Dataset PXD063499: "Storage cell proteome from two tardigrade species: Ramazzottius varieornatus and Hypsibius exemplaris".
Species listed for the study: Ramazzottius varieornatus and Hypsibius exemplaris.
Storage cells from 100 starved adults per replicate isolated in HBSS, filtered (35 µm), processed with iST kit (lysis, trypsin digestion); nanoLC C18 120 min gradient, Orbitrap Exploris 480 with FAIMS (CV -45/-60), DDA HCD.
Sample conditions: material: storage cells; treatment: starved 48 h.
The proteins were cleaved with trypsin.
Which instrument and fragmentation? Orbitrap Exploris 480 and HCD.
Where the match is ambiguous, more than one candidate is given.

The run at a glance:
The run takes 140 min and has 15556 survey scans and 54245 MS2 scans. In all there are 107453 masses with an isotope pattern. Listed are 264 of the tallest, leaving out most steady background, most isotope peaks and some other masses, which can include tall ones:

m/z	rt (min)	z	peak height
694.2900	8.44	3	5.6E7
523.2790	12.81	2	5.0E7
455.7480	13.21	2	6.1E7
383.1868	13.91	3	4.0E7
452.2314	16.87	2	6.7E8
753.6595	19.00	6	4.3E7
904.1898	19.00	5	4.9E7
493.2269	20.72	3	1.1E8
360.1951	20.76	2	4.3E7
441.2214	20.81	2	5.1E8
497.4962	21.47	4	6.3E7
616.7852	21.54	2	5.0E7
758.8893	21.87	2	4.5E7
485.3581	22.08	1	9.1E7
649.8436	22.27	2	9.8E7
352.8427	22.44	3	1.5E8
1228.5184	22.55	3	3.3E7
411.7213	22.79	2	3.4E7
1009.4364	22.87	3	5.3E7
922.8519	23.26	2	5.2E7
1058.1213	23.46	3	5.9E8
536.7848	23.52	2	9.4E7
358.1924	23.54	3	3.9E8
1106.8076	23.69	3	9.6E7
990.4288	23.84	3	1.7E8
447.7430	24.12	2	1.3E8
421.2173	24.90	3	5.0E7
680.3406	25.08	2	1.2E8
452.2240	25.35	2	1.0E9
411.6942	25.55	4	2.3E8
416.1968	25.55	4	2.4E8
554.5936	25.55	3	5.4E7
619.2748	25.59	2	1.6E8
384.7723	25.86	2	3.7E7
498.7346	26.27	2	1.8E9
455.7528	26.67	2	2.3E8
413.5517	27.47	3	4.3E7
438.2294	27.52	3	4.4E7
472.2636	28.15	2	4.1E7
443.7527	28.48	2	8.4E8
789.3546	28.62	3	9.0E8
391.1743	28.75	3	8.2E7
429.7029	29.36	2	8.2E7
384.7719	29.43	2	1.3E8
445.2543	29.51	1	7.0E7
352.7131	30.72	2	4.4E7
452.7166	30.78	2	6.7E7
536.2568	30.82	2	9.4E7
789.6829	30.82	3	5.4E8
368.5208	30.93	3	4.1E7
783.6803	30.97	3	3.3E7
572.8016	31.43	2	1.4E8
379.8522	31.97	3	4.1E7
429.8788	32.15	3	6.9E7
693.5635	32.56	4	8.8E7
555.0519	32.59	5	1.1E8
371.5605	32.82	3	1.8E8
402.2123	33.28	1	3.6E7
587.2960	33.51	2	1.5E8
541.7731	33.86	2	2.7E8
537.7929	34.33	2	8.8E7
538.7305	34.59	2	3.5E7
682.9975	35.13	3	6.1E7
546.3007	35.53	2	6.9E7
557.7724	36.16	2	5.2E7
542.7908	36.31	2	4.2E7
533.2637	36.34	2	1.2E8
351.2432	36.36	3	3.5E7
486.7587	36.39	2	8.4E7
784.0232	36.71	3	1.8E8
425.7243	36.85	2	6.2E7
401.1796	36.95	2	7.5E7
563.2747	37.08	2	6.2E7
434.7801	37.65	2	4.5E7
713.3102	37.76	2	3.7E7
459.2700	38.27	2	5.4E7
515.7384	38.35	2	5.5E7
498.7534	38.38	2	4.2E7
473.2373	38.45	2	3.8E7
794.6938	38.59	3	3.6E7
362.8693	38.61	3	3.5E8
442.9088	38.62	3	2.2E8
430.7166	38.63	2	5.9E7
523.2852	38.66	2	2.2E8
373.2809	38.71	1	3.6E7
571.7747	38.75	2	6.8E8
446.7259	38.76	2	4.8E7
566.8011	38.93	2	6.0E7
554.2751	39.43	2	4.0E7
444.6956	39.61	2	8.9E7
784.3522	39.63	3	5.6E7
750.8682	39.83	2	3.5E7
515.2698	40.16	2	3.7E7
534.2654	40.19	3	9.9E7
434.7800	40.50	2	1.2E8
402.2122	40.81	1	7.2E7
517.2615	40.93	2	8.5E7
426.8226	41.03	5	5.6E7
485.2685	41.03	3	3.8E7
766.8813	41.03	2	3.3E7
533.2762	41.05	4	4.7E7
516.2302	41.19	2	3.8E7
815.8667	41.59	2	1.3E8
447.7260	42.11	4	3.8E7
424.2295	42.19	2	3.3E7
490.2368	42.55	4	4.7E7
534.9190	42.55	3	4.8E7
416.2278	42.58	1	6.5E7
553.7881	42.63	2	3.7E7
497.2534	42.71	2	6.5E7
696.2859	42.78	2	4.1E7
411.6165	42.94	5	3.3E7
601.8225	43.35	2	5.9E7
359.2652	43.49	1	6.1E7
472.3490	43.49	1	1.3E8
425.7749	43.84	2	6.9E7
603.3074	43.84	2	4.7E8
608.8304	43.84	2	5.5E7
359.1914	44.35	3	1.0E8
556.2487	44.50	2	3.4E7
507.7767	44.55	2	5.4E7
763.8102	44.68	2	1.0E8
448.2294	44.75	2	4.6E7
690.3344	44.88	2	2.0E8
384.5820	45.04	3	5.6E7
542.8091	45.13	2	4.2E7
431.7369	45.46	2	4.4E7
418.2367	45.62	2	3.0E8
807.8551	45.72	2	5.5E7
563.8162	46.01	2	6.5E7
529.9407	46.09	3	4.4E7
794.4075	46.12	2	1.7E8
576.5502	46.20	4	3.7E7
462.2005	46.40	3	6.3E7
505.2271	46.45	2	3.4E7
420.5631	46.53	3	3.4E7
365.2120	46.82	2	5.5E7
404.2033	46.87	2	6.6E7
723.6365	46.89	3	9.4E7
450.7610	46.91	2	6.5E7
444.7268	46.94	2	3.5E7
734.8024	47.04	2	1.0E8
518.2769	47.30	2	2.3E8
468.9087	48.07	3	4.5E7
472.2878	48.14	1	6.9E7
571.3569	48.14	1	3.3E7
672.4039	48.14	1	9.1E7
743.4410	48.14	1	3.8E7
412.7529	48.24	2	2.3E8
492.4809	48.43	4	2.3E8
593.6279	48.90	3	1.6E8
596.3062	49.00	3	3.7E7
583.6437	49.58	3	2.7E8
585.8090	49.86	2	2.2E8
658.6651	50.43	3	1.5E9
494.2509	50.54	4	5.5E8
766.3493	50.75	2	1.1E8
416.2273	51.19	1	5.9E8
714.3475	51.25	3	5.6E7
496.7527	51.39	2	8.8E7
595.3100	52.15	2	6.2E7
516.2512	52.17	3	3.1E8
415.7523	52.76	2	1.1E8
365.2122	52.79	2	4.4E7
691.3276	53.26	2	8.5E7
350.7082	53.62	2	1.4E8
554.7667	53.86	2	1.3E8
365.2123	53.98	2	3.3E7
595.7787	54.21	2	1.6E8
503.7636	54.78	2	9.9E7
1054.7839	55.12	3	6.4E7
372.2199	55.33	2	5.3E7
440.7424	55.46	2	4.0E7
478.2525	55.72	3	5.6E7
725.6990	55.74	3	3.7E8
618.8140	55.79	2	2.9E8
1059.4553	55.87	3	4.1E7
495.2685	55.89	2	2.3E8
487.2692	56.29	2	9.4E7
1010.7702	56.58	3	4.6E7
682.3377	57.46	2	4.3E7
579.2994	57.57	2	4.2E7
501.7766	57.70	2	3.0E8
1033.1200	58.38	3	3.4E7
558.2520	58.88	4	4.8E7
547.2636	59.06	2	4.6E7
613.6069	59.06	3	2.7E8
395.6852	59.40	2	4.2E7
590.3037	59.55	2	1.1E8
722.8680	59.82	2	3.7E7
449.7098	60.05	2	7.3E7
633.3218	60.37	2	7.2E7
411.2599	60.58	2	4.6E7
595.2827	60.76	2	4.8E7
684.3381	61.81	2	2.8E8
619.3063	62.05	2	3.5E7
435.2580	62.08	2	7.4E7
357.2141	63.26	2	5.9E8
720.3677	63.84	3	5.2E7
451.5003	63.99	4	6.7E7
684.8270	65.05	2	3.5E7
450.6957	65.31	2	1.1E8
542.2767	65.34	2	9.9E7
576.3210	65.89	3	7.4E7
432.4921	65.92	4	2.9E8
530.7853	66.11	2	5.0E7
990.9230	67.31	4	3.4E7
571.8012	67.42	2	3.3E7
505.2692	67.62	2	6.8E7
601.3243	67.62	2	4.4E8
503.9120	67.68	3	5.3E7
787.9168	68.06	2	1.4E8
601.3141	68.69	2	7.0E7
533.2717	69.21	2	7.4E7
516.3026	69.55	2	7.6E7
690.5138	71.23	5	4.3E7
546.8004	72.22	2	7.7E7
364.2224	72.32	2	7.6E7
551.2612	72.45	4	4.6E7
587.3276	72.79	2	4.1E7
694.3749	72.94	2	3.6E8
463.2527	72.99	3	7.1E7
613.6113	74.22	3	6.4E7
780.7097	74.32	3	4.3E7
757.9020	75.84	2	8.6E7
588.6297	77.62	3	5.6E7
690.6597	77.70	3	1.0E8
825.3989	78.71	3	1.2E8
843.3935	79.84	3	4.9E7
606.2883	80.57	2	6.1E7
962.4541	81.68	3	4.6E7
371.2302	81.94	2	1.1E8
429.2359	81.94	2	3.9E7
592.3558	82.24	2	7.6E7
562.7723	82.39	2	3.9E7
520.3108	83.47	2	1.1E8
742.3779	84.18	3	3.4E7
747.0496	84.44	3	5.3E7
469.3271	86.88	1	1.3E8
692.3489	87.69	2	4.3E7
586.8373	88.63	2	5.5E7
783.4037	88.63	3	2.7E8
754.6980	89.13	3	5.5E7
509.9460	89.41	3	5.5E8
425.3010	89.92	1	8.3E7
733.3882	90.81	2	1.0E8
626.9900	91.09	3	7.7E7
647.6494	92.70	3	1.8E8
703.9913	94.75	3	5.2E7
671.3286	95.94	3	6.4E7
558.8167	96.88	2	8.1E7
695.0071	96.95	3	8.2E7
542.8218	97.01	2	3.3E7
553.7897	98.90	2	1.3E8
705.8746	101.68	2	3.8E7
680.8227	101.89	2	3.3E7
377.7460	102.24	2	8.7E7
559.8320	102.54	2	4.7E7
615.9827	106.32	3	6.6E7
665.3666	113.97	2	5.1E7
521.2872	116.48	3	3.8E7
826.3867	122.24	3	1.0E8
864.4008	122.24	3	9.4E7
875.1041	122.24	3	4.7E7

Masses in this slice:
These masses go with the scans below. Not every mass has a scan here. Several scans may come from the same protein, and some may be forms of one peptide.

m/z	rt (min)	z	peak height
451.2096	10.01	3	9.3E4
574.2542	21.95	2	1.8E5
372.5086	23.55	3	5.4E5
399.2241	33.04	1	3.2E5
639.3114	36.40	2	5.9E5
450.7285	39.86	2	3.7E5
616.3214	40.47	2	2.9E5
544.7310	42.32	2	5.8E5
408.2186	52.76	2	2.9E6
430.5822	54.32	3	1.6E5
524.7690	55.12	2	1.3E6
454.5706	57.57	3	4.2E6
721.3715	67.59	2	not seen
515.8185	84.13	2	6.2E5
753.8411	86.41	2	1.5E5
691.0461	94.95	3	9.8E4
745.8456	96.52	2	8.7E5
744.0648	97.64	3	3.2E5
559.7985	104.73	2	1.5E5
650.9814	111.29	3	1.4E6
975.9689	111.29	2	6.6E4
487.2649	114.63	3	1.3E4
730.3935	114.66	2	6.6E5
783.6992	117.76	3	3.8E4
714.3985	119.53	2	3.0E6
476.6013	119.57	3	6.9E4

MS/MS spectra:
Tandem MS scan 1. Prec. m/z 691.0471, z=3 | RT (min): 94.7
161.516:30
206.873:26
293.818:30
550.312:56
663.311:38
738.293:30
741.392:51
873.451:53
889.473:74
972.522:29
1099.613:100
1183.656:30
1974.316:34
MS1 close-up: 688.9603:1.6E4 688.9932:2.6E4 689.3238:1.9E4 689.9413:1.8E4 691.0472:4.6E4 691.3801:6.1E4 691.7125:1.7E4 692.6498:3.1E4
Interpretation: YPQGVLTNVPIIIHTYDK (confidence 60%)
Peak annotations:
ion	m/z
y(9) 2+	550.31
y(5)	663.31
b(7)-H2O	741.39
b(8)	873.45
y(7)	889.47
b(9)	972.52
y(9)	1099.61

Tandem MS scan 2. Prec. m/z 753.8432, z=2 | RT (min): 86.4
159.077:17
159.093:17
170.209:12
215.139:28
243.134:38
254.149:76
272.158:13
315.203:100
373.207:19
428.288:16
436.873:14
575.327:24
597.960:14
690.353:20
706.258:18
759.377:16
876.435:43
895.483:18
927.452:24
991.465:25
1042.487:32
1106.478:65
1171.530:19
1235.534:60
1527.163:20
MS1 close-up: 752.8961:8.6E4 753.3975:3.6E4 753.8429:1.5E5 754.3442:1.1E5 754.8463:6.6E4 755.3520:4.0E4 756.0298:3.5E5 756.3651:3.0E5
Interpretation: GTLEDDWDM(ox)LPAK (confidence 99%)
Peak annotations:
ion	m/z
b(2)	159.08
imm W	159.09
int TL	215.14
int LE	243.13
b(3)-H2O	254.15
b(3)	272.16
y(3)	315.20
y(4)	428.29
y(5)	575.33
y(6)	690.35
y(7)	876.44
y(8)	991.47
y(9)-CH4SO	1042.49
y(9)	1106.48
y(10)-CH4SO	1171.53
y(10)	1235.53

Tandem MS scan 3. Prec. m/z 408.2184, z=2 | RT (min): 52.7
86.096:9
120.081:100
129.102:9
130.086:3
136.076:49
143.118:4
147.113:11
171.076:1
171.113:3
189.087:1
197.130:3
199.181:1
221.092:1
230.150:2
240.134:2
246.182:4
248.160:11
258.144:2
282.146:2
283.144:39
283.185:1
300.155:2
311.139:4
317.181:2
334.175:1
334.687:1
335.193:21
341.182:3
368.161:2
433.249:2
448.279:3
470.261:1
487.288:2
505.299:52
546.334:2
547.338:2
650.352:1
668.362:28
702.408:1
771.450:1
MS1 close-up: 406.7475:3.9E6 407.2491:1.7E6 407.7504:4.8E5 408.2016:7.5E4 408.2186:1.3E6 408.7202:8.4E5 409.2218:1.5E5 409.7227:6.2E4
Interpretation: FYGISTK (confidence 99%)
Peak annotations:
ion	m/z
imm L/I	86.10
imm F	120.08
y(1)-H2O	129.10
y(1)-NH3	130.09
imm Y	136.08
int GI-CO	143.12
y(1)	147.11
int ST-H2O	171.08
int GI	171.11
int ST	189.09
int YG	221.09
y(2)-H2O	230.15
int GIS-H2O	240.13
y(2)	248.16
int GIS	258.14
a(2)	283.14
b(2)	311.14
y(3)-H2O	317.18
int YGI	334.18
y(6) 2+	334.69
y(3)	335.19
b(3)	368.16
y(4)	448.28
y(5)-H2O	487.29
y(5)	505.30
y(6)-H2O	650.35
y(6)	668.36

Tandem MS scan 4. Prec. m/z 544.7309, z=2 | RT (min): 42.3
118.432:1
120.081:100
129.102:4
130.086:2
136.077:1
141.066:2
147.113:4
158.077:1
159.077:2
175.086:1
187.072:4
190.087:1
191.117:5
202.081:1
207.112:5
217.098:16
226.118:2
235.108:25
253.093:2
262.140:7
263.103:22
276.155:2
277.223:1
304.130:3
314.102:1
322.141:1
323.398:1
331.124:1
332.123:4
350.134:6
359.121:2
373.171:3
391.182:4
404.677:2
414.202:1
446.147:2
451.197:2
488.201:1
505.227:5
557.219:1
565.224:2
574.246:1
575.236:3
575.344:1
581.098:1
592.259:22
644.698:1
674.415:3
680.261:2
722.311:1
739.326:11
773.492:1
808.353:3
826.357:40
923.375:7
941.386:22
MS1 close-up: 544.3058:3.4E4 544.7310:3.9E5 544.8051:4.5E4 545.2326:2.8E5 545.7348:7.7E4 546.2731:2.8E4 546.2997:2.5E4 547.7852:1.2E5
Interpretation: FDSFSNEDK (confidence 99%)
Peak annotations:
ion	m/z
imm F	120.08
y(1)-H2O	129.10
y(1)-NH3	130.09
y(1)	147.11
int SN	202.08
a(2)	235.11
y(2)	262.14
b(2)	263.10
a(3)	322.14
int SNE	331.12
b(3)-H2O	332.12
b(3)	350.13
int NED	359.12
y(3)-H2O	373.17
y(3)	391.18
y(7)-H2O 2+	404.68
y(4)-NH3	488.20
y(4)	505.23
y(5)-H2O	574.25
y(5)-NH3	575.24
y(5)	592.26
y(6)	739.33
y(7)-H2O	808.35
y(7)	826.36
y(8)-H2O	923.38
y(8)	941.39

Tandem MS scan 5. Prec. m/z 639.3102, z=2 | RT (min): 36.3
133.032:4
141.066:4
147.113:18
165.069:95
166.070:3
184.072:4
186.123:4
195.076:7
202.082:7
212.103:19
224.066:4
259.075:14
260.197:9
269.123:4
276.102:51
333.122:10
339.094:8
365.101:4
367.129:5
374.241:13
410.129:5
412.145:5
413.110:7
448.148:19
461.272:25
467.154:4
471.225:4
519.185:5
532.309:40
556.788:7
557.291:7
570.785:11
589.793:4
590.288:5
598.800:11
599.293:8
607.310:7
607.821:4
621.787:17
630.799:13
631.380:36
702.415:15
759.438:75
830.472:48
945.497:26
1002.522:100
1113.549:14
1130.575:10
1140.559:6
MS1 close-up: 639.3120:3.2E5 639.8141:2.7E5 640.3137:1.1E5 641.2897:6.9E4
Interpretation: M(ox)QGDAGAVASNIK (confidence 99%)
Peak annotations:
ion	m/z
y(1)	147.11
int SN-H2O	184.07
int SN	202.08
b(2)-CH4SO	212.10
b(2)-NH3	259.08
y(2)	260.20
b(3)-CH4SO	269.12
b(2)	276.10
b(3)	333.12
y(3)	374.24
b(4)	448.15
y(4)	461.27
b(5)	519.19
y(5)	532.31
y(12)-H2O 2+	556.79
y(12)-H2O 2+ iso1	557.29
precursor-CH4SO 2+	607.31
precursor-NH3 2+	630.80
y(6)	631.38
y(7)	702.42
y(8)	759.44
y(9)	830.47
y(10)	945.50
y(11)	1002.52
y(12)-NH3	1113.55
y(12)	1130.58

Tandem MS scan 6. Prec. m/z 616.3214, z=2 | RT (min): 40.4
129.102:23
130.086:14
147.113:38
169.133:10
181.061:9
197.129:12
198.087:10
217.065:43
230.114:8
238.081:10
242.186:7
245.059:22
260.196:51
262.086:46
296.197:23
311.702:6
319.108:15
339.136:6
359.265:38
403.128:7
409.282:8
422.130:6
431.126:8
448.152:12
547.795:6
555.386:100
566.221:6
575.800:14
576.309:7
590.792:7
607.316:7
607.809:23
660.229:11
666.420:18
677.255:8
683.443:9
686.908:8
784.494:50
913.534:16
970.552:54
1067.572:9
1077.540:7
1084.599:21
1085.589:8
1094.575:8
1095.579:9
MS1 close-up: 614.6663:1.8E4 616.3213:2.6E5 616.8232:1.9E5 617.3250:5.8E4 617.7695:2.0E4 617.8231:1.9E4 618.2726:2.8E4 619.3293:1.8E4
Interpretation: M(ox)NGETQPVVLK (confidence 99%)
Peak annotations:
ion	m/z
y(1)-H2O	129.10
y(1)-NH3	130.09
y(1)	147.11
int PV-CO	169.13
int PV	197.13
b(2)-CH4SO	198.09
int TQ	230.11
y(2)-H2O	242.19
b(2)-NH3	245.06
y(2)	260.20
b(2)	262.09
int PVV	296.20
b(3)	319.11
y(3)	359.27
int PVVL	409.28
b(4)-NH3	431.13
b(4)	448.15
y(5)	555.39
precursor-H2O 2+	607.32
precursor-NH3 2+	607.81
b(6)-NH3	660.23
y(6)-NH3	666.42
b(6)	677.26
y(6)	683.44
y(7)	784.49
y(8)	913.53
y(9)	970.55
y(10)-NH3	1067.57
y(10)	1084.60

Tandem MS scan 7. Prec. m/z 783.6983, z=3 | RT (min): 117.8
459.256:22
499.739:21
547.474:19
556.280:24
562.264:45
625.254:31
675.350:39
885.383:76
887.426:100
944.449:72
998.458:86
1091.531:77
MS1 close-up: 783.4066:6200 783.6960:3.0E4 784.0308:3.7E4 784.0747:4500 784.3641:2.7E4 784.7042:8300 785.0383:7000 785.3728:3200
Interpretation: DLHGDSPYLLM(ox)FGPDICGPGTK (confidence 90%)
Peak annotations:
ion	m/z
y(5)	459.26
b(9) 2+	499.74
b(10) 2+	556.28
y(6)	562.26
b(6)	625.25
y(7)	675.35
b(8)	885.38
y(9)	887.43
y(10)	944.45
b(9)	998.46
y(11)	1091.53

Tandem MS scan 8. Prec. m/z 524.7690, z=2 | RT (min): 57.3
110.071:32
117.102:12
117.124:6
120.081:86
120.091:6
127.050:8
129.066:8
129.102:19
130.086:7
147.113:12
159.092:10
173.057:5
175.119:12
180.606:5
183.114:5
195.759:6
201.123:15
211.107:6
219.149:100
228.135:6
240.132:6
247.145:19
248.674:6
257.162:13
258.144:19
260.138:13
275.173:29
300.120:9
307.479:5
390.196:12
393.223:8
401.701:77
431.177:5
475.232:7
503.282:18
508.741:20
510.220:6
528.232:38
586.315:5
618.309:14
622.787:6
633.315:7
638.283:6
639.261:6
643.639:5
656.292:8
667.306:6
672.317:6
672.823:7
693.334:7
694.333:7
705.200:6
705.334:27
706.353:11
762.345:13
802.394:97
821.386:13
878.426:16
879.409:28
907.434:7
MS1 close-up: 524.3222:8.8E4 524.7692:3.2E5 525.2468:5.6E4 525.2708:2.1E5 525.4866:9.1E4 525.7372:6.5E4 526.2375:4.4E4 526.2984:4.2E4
Interpretation: VFPSDLDQK (confidence 99%)
Peak annotations:
ion	m/z
imm F	120.08
y(1)-H2O	129.10
y(1)-NH3	130.09
y(1)	147.11
a(2)	219.15
b(2)	247.15
y(2)-H2O	257.16
y(2)-NH3	258.14
y(2)	275.17
int PSD	300.12
y(3)	390.20
y(7) 2+	401.70
int SDLD	431.18
y(8) 2+	475.23
y(4)	503.28
int PSDLD	528.23
y(5)	618.31
int PSDLDQ	656.29
y(6)	705.33
y(7)	802.39

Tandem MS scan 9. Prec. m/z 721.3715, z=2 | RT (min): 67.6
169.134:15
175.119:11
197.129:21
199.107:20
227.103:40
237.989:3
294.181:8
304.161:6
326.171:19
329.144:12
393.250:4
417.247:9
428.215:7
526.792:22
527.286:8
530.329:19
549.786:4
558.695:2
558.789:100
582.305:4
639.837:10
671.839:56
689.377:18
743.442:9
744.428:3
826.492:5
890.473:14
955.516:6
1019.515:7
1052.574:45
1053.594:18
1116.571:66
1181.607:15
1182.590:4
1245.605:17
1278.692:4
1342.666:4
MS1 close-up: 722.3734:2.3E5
Interpretation: VPEPEM(ox)NVLLER (confidence 99%)
Peak annotations:
ion	m/z
a(2)	169.13
y(1)	175.12
b(2)	197.13
int PE-CO	199.11
int PE	227.10
y(2)	304.16
b(3)	326.17
y(3)	417.25
y(9)-CH4SO 2+	526.79
y(4)	530.33
y(9)-H2O 2+	549.79
y(9) 2+	558.79
y(11)-CH4SO 2+	639.84
y(11) 2+	671.84
precursor-CH4SO 2+	689.38
y(6)	743.44
y(7)	890.47
y(8)-CH4SO	955.52
y(8)	1019.52
y(9)-CH4SO	1052.57
y(9)	1116.57
y(10)	1245.61
y(11)	1342.67

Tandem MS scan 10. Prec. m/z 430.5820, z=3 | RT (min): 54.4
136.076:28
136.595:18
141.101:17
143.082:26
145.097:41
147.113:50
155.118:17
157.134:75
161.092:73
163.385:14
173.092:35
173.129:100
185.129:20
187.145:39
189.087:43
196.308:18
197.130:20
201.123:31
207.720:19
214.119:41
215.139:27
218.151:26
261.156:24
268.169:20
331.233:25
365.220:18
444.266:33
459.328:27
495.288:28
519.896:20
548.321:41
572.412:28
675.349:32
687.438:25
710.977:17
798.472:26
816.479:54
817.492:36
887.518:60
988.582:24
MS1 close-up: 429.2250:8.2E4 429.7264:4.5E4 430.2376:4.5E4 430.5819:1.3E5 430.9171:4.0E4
Interpretation: TSLTAEDLKLAK (confidence 99%)
Peak annotations:
ion	m/z
y(1)	147.11
a(2)	161.09
b(2)	189.09
y(2)-NH3	201.12
y(2)	218.15
y(3)	331.23
y(8) 2+	444.27
y(4)	459.33
y(5)	572.41
y(6)	687.44
y(7)-H2O	798.47
y(7)	816.48
y(8)	887.52

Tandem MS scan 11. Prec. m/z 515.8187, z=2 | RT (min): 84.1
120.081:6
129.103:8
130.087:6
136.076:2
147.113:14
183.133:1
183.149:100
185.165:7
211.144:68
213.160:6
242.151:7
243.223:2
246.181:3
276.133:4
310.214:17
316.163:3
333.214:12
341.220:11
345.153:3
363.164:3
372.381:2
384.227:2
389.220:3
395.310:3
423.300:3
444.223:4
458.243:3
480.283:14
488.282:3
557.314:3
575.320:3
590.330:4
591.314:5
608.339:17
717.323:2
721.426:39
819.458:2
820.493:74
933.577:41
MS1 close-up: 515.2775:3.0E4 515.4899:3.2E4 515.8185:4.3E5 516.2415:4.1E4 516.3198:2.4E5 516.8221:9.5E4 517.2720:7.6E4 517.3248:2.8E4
Interpretation: PLVIQFSVK (confidence 99%)
Peak annotations:
ion	m/z
imm F	120.08
y(1)-H2O	129.10
y(1)-NH3	130.09
y(1)	147.11
a(2)	183.15
int LV-CO	185.17
b(2)	211.14
int LV	213.16
int IQ	242.15
y(2)	246.18
int QF	276.13
b(3)	310.21
y(3)	333.21
int VIQ	341.22
int QFS	363.16
int IQF	389.22
b(4)	423.30
y(4)	480.28
y(5)-H2O	590.33
y(5)-NH3	591.31
y(5)	608.34
y(6)	721.43
y(7)	820.49
y(8)	933.58

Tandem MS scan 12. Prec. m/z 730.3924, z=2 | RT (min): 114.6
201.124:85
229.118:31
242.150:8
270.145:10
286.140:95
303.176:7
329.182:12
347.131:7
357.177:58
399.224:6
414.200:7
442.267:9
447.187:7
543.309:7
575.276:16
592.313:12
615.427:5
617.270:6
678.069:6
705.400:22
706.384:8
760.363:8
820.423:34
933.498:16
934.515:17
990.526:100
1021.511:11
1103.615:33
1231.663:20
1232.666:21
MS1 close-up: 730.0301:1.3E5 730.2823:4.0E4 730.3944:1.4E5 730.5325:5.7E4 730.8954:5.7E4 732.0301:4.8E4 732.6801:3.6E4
Interpretation: DIGAIGIDIW(diox)QVK (confidence 85%)
Peak annotations:
ion	m/z
a(2)	201.12
b(2)	229.12
int IGA	242.15
b(3)	286.14
a(4)	329.18
b(4)	357.18
int IGID	399.22
int DIW(diox)	447.19
y(9)-H2O 2+	543.31
y(4)-NH3	575.28
y(4)	592.31
y(5)	705.40
y(6)	820.42
y(7)	933.50
y(8)	990.53
y(9)	1103.62
y(11)	1231.66
y(11) iso1	1232.67

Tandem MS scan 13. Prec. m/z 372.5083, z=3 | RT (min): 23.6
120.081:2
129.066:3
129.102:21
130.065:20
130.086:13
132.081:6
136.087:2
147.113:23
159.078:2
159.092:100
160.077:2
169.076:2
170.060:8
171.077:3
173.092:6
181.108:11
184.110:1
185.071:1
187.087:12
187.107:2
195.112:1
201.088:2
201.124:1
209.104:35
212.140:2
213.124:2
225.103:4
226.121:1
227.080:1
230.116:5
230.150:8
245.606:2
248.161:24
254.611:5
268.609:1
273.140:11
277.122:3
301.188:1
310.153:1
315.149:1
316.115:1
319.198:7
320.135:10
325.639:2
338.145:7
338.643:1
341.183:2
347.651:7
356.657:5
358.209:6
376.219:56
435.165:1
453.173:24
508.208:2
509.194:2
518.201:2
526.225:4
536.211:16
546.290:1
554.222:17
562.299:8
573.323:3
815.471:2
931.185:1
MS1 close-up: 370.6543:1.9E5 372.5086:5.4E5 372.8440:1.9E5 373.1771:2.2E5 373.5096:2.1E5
Interpretation: HAEDTWGATK (confidence 99%)
Peak annotations:
ion	m/z
int GA	129.07
y(1)-H2O	129.10
y(1)-NH3	130.09
y(1)	147.11
imm W	159.09
int AT	173.09
a(2)	181.11
int AE	201.09
b(2)	209.10
int GAT	230.12
y(2)-H2O	230.15
y(2)	248.16
b(5)-H2O 2+	268.61
y(5)-NH3 2+	273.14
y(3)-H2O	301.19
a(3)	310.15
int AED	316.12
y(3)	319.20
b(3)-H2O	320.14
b(3)	338.15
y(4)-H2O	358.21
y(4)	376.22
b(4)-H2O	435.17
b(4)	453.17
a(5)	526.23
b(5)-H2O	536.21
b(5)	554.22
y(5)	562.30

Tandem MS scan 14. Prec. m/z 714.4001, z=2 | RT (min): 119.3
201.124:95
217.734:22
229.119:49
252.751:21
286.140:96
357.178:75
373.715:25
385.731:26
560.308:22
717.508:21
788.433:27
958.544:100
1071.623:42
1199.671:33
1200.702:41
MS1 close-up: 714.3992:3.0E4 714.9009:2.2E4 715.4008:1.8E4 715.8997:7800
Against scan 12, the neutral mass is about 31.98 Da lighter. Shared peaks include that scan's b(2), b(3) and b(4). Shifted by that mass: scan 12's y(6) to 788.43, y(8) to 958.54, y(9) to 1071.62.
Interpretation: DIGAIGIDIWQVK (confidence 90%)
Peak annotations:
ion	m/z
a(2)	201.12
b(2)	229.12
b(3)	286.14
b(4)	357.18
y(6)	788.43
y(8)	958.54
y(9)	1071.62

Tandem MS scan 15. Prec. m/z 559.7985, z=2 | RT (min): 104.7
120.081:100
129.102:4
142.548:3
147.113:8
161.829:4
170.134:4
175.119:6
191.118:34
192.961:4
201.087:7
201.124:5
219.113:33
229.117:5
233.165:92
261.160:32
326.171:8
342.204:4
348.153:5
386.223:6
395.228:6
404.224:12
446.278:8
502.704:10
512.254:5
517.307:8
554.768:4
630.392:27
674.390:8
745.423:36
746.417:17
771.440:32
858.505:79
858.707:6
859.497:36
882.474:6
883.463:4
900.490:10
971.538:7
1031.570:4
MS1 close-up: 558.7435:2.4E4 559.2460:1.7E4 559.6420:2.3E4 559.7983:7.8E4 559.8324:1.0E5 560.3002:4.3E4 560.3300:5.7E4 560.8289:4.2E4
Interpretation: FAEPLDWLK (confidence 90%)
Peak annotations:
ion	m/z
imm F	120.08
y(1)-H2O	129.10
y(1)	147.11
a(2)	191.12
b(2)	219.11
int PLD	326.17
b(3)	348.15
y(6) 2+	386.22
y(3)	446.28
int PLDW	512.25
y(5)	674.39
y(6)	771.44
y(7)-H2O	882.47
y(7)-NH3	883.46
y(7)	900.49
y(8)	971.54

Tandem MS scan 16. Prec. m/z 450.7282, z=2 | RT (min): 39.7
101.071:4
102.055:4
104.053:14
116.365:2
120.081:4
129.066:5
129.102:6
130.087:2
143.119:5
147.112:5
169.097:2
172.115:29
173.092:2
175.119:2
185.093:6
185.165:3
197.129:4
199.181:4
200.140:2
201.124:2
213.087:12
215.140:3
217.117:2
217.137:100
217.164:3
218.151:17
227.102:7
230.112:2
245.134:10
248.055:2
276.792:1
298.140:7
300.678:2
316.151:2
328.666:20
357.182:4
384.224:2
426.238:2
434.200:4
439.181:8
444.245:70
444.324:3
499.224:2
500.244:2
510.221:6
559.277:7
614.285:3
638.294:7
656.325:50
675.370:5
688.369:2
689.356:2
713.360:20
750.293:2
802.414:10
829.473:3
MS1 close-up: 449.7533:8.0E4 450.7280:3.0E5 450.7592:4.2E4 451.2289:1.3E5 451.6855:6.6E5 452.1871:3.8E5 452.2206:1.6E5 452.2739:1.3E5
Interpretation: MIPDPEAK (confidence 85%)
Peak annotations:
ion	m/z
imm E	102.06
imm M	104.05
y(1)-H2O	129.10
y(1)-NH3	130.09
y(1)	147.11
int PD-CO	185.09
y(2)-H2O	200.14
y(2)-NH3	201.12
int PD	213.09
a(2)	217.14
y(2)	218.15
int PE	227.10
b(2)	245.13
int PEA	298.14
y(6) 2+	328.67
y(4)-H2O	426.24
int PDPE	439.18
y(4)	444.25
int PDPEA	510.22
y(5)	559.28
y(6)	656.33

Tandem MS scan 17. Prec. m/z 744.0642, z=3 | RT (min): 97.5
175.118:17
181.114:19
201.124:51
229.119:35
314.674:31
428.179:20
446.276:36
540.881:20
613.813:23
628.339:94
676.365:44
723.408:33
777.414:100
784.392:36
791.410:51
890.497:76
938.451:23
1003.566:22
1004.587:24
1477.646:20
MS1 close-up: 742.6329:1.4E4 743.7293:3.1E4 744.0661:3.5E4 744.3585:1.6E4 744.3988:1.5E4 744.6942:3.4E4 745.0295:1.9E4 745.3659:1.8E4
Interpretation: DLKPGDSAPPFTIITTEGTLR as its M+1 isotope (confidence 90%)
Peak annotations:
ion	m/z
y(1)	175.12
a(2)	201.12
b(2)	229.12
int PGDSA	428.18
y(4)	446.28
b(12) 2+	613.81
y(6)	676.37
y(13) 2+	723.41
y(7)	777.41
b(8)	784.39
y(8)	890.50
y(9)	1003.57

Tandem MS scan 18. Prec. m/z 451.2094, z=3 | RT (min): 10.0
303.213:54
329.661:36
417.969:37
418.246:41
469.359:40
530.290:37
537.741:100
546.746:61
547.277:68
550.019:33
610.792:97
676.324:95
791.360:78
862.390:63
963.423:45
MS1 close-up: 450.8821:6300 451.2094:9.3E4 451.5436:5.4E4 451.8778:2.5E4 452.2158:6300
Interpretation: MKETADEEDRK (confidence 99%)
Peak annotations:
ion	m/z
y(2)	303.21
y(5)-H2O 2+	329.66
y(3)	418.25
y(9)-H2O 2+	537.74
y(9) 2+	546.75
y(4)	547.28
y(10) 2+	610.79
y(5)	676.32
y(6)	791.36
y(7)	862.39
y(8)	963.42

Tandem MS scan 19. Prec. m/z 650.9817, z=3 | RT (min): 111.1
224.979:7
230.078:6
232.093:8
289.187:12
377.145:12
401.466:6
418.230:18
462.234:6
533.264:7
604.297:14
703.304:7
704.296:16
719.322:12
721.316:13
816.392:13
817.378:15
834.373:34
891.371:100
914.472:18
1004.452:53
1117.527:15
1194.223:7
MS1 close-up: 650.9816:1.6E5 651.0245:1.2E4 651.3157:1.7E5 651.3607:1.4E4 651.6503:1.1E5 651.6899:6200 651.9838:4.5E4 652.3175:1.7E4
Interpretation: SGSIFDNILIGDDADEAAK (confidence 99%)
Peak annotations:
ion	m/z
int DN	230.08
b(3)	232.09
y(3)	289.19
int FDN	377.15
y(4)	418.23
y(5)	533.26
y(6)	604.30
b(7)-H2O	703.30
b(7)-NH3	704.30
y(7)	719.32
b(7)	721.32
b(8)-H2O	816.39
b(8)-NH3	817.38
y(9)	891.37
y(10)	1004.45
y(11)	1117.53

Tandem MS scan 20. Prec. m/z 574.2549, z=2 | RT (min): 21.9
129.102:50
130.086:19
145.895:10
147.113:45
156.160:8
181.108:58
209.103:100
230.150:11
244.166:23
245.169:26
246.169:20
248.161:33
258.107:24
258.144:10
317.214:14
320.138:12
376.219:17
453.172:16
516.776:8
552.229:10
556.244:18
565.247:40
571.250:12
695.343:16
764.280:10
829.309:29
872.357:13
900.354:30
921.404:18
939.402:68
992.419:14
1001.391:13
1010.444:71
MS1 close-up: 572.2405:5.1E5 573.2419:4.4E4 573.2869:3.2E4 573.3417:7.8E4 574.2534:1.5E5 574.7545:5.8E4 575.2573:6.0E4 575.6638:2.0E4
Compared with scan 13, the neutral mass is about 31.99 Da heavier. Recurring here: scan 13's b(2), b(4), y(1), y(2) and y(4).
Interpretation: HAEDTW(diox)GATK (confidence 90%)
Peak annotations:
ion	m/z
y(1)-H2O	129.10
y(1)-NH3	130.09
y(1)	147.11
a(2)	181.11
b(2)	209.10
y(2)-H2O	230.15
y(2)	248.16
b(3)-H2O	320.14
y(4)	376.22
b(4)	453.17
precursor-H2O 2+	565.25
y(6)	695.34
b(7)	829.31
a(8)	872.36
b(8)	900.35
y(8)-H2O	921.40
y(8)	939.40
y(9)-H2O	992.42
b(9)	1001.39
y(9)	1010.44

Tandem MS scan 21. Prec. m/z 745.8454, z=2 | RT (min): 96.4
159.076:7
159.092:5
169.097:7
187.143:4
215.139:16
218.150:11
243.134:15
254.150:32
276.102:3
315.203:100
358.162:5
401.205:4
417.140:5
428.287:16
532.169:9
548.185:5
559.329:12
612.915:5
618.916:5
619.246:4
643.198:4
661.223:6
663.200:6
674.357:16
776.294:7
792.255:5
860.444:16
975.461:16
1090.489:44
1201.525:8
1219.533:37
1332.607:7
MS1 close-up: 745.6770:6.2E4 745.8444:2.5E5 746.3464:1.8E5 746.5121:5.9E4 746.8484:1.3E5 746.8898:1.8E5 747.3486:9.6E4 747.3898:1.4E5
Relative to scan 2, this peptide measures about 16.00 Da lighter. Recurring here: scan 2's b(2), y(3) and y(4). Moved by the same mass: scan 2's y(5) to 559.33, y(6) to 674.36, y(7) to 860.44, y(8) to 975.46, y(9) to 1090.49.
Interpretation: GTLEDDWDMLPAK (confidence 99%)
Peak annotations:
ion	m/z
b(2)	159.08
imm W	159.09
int PA	169.10
int TL-CO	187.14
int TL	215.14
y(2)	218.15
int LE	243.13
b(3)-H2O	254.15
y(3)	315.20
int LED	358.16
b(4)	401.21
int DDW	417.14
y(4)	428.29
int DDWD	532.17
int DWDM	548.19
y(5)	559.33
y(6)	674.36
y(7)	860.44
y(8)	975.46
y(9)	1090.49
y(10)-H2O	1201.53
y(10)	1219.53
y(11)	1332.61

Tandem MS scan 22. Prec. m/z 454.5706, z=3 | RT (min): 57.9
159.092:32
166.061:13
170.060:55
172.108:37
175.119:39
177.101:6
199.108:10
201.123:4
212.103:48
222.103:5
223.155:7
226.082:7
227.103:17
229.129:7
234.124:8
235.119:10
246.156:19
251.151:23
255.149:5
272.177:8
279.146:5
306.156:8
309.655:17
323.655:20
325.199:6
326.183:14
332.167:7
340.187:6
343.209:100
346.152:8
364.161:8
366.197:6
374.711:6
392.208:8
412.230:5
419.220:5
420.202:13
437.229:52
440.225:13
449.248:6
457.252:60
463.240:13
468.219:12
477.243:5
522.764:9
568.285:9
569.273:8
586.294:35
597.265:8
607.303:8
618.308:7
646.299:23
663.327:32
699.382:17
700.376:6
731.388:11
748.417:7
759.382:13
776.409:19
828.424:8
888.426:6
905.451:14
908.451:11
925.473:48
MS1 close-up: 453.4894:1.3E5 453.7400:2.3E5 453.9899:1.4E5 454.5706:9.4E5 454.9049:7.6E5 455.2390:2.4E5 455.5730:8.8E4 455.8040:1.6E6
Interpretation: WIHPEIENPAR (confidence 99%)
Peak annotations:
ion	m/z
imm W	159.09
y(3) 2+	172.11
y(1)	175.12
int PE-CO	199.11
int NP	212.10
int IH-CO	223.16
int PE	227.10
y(4) 2+	229.13
int HP	235.12
y(2)	246.16
int IH	251.15
a(2)	272.18
y(3)-H2O	325.20
y(3)-NH3	326.18
b(5) 2+	332.17
int PEI	340.19
y(3)	343.21
int HPE-H2O	346.15
int HPE	364.16
b(3)-H2O	419.22
b(3)	437.23
y(4)-NH3	440.23
y(4)	457.25
y(8) 2+	463.24
int IHPE	477.24
y(9)-H2O 2+	522.76
y(5)-H2O	568.29
y(5)-NH3	569.27
y(5)	586.29
b(5)	663.33
y(6)	699.38
a(6)	748.42
b(6)	776.41
y(7)	828.42
b(7)	905.45
y(8)-NH3	908.45
y(8)	925.47

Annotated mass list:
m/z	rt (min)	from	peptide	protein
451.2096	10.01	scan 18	MKETADEEDRK	Calreticulin (A0A1D1VNI9)
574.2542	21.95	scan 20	HAEDTW(diox)GATK	Calreticulin (A0A1D1VNI9)
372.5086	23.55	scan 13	HAEDTWGATK	Calreticulin (A0A1D1VNI9)
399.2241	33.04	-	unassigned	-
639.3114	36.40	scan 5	M(ox)QGDAGAVASNIK	Peptide-N-glycosidase F N-terminal domain-containing protein (A0A1D1UFU2)
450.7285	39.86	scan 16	MIPDPEAK	Calreticulin (A0A1D1VNI9)
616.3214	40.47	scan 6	M(ox)NGETQPVVLK	Peptide-N-glycosidase F N-terminal domain-containing protein (A0A1D1UFU2)
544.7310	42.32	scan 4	FDSFSNEDK	Calreticulin (A0A1D1VNI9)
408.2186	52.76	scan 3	FYGISTK	Calreticulin (A0A1D1VNI9)
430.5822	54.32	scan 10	TSLTAEDLKLAK	Calreticulin (A0A1D1VNI9)
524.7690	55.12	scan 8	VFPSDLDQK	Calreticulin (A0A1D1VNI9)
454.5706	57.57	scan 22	WIHPEIENPAR	Calreticulin (A0A1D1VNI9)
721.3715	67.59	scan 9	VPEPEM(ox)NVLLER	Peptide-N-glycosidase F N-terminal domain-containing protein (A0A1D1UFU2)
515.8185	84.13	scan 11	PLVIQFSVK	Calreticulin (A0A1D1VNI9)
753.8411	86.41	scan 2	GTLEDDWDM(ox)LPAK	Calreticulin (A0A1D1VNI9)
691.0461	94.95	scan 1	YPQGVLTNVPIIIHTYDK (uncertain)	Peptide-N-glycosidase F N-terminal domain-containing protein (A0A1D1UFU2), if the peptide is right
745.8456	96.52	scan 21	GTLEDDWDMLPAK	Calreticulin (A0A1D1VNI9)
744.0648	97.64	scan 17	DLKPGDSAPPFTIITTEGTLR as its M+1 isotope	Peptide-N-glycosidase F N-terminal domain-containing protein (A0A1D1UFU2)
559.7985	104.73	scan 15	FAEPLDWLK	Peptide-N-glycosidase F N-terminal domain-containing protein (A0A1D1UFU2)
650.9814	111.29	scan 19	SGSIFDNILIGDDADEAAK	Calreticulin (A0A1D1VNI9)
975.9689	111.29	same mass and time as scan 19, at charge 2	SGSIFDNILIGDDADEAAK	Calreticulin (A0A1D1VNI9)
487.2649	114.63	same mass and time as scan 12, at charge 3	DIGAIGIDIW(diox)QVK	Calreticulin (A0A1D1VNI9)
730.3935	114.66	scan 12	DIGAIGIDIW(diox)QVK	Calreticulin (A0A1D1VNI9)
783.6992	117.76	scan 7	DLHGDSPYLLM(ox)FGPDICGPGTK	Calreticulin (A0A1D1VNI9)
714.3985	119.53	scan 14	DIGAIGIDIWQVK	Calreticulin (A0A1D1VNI9)
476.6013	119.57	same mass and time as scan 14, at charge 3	DIGAIGIDIWQVK	Calreticulin (A0A1D1VNI9)

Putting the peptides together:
- Scans 2, 3, 4, 7, 8, 10, 11, 12, 13, 14, 16, 18, 19, 20, 21 and 22: 13 peptides of Calreticulin (RvY_13628-1, A0A1D1VNI9). These scans cover residues 74-98, 112-142, 194-214, 289-311, 314-355 and 361-371 of its 414 residues.
- Scans 5, 6, 9, 15 and 17: 5 peptides of Peptide-N-glycosidase F N-terminal domain-containing protein (RvY_01302, A0A1D1UFU2). These scans cover residues 173-193, 267-278, 341-351, 532-544 and 647-655 of its 841 residues. Scan 1 may belong here too.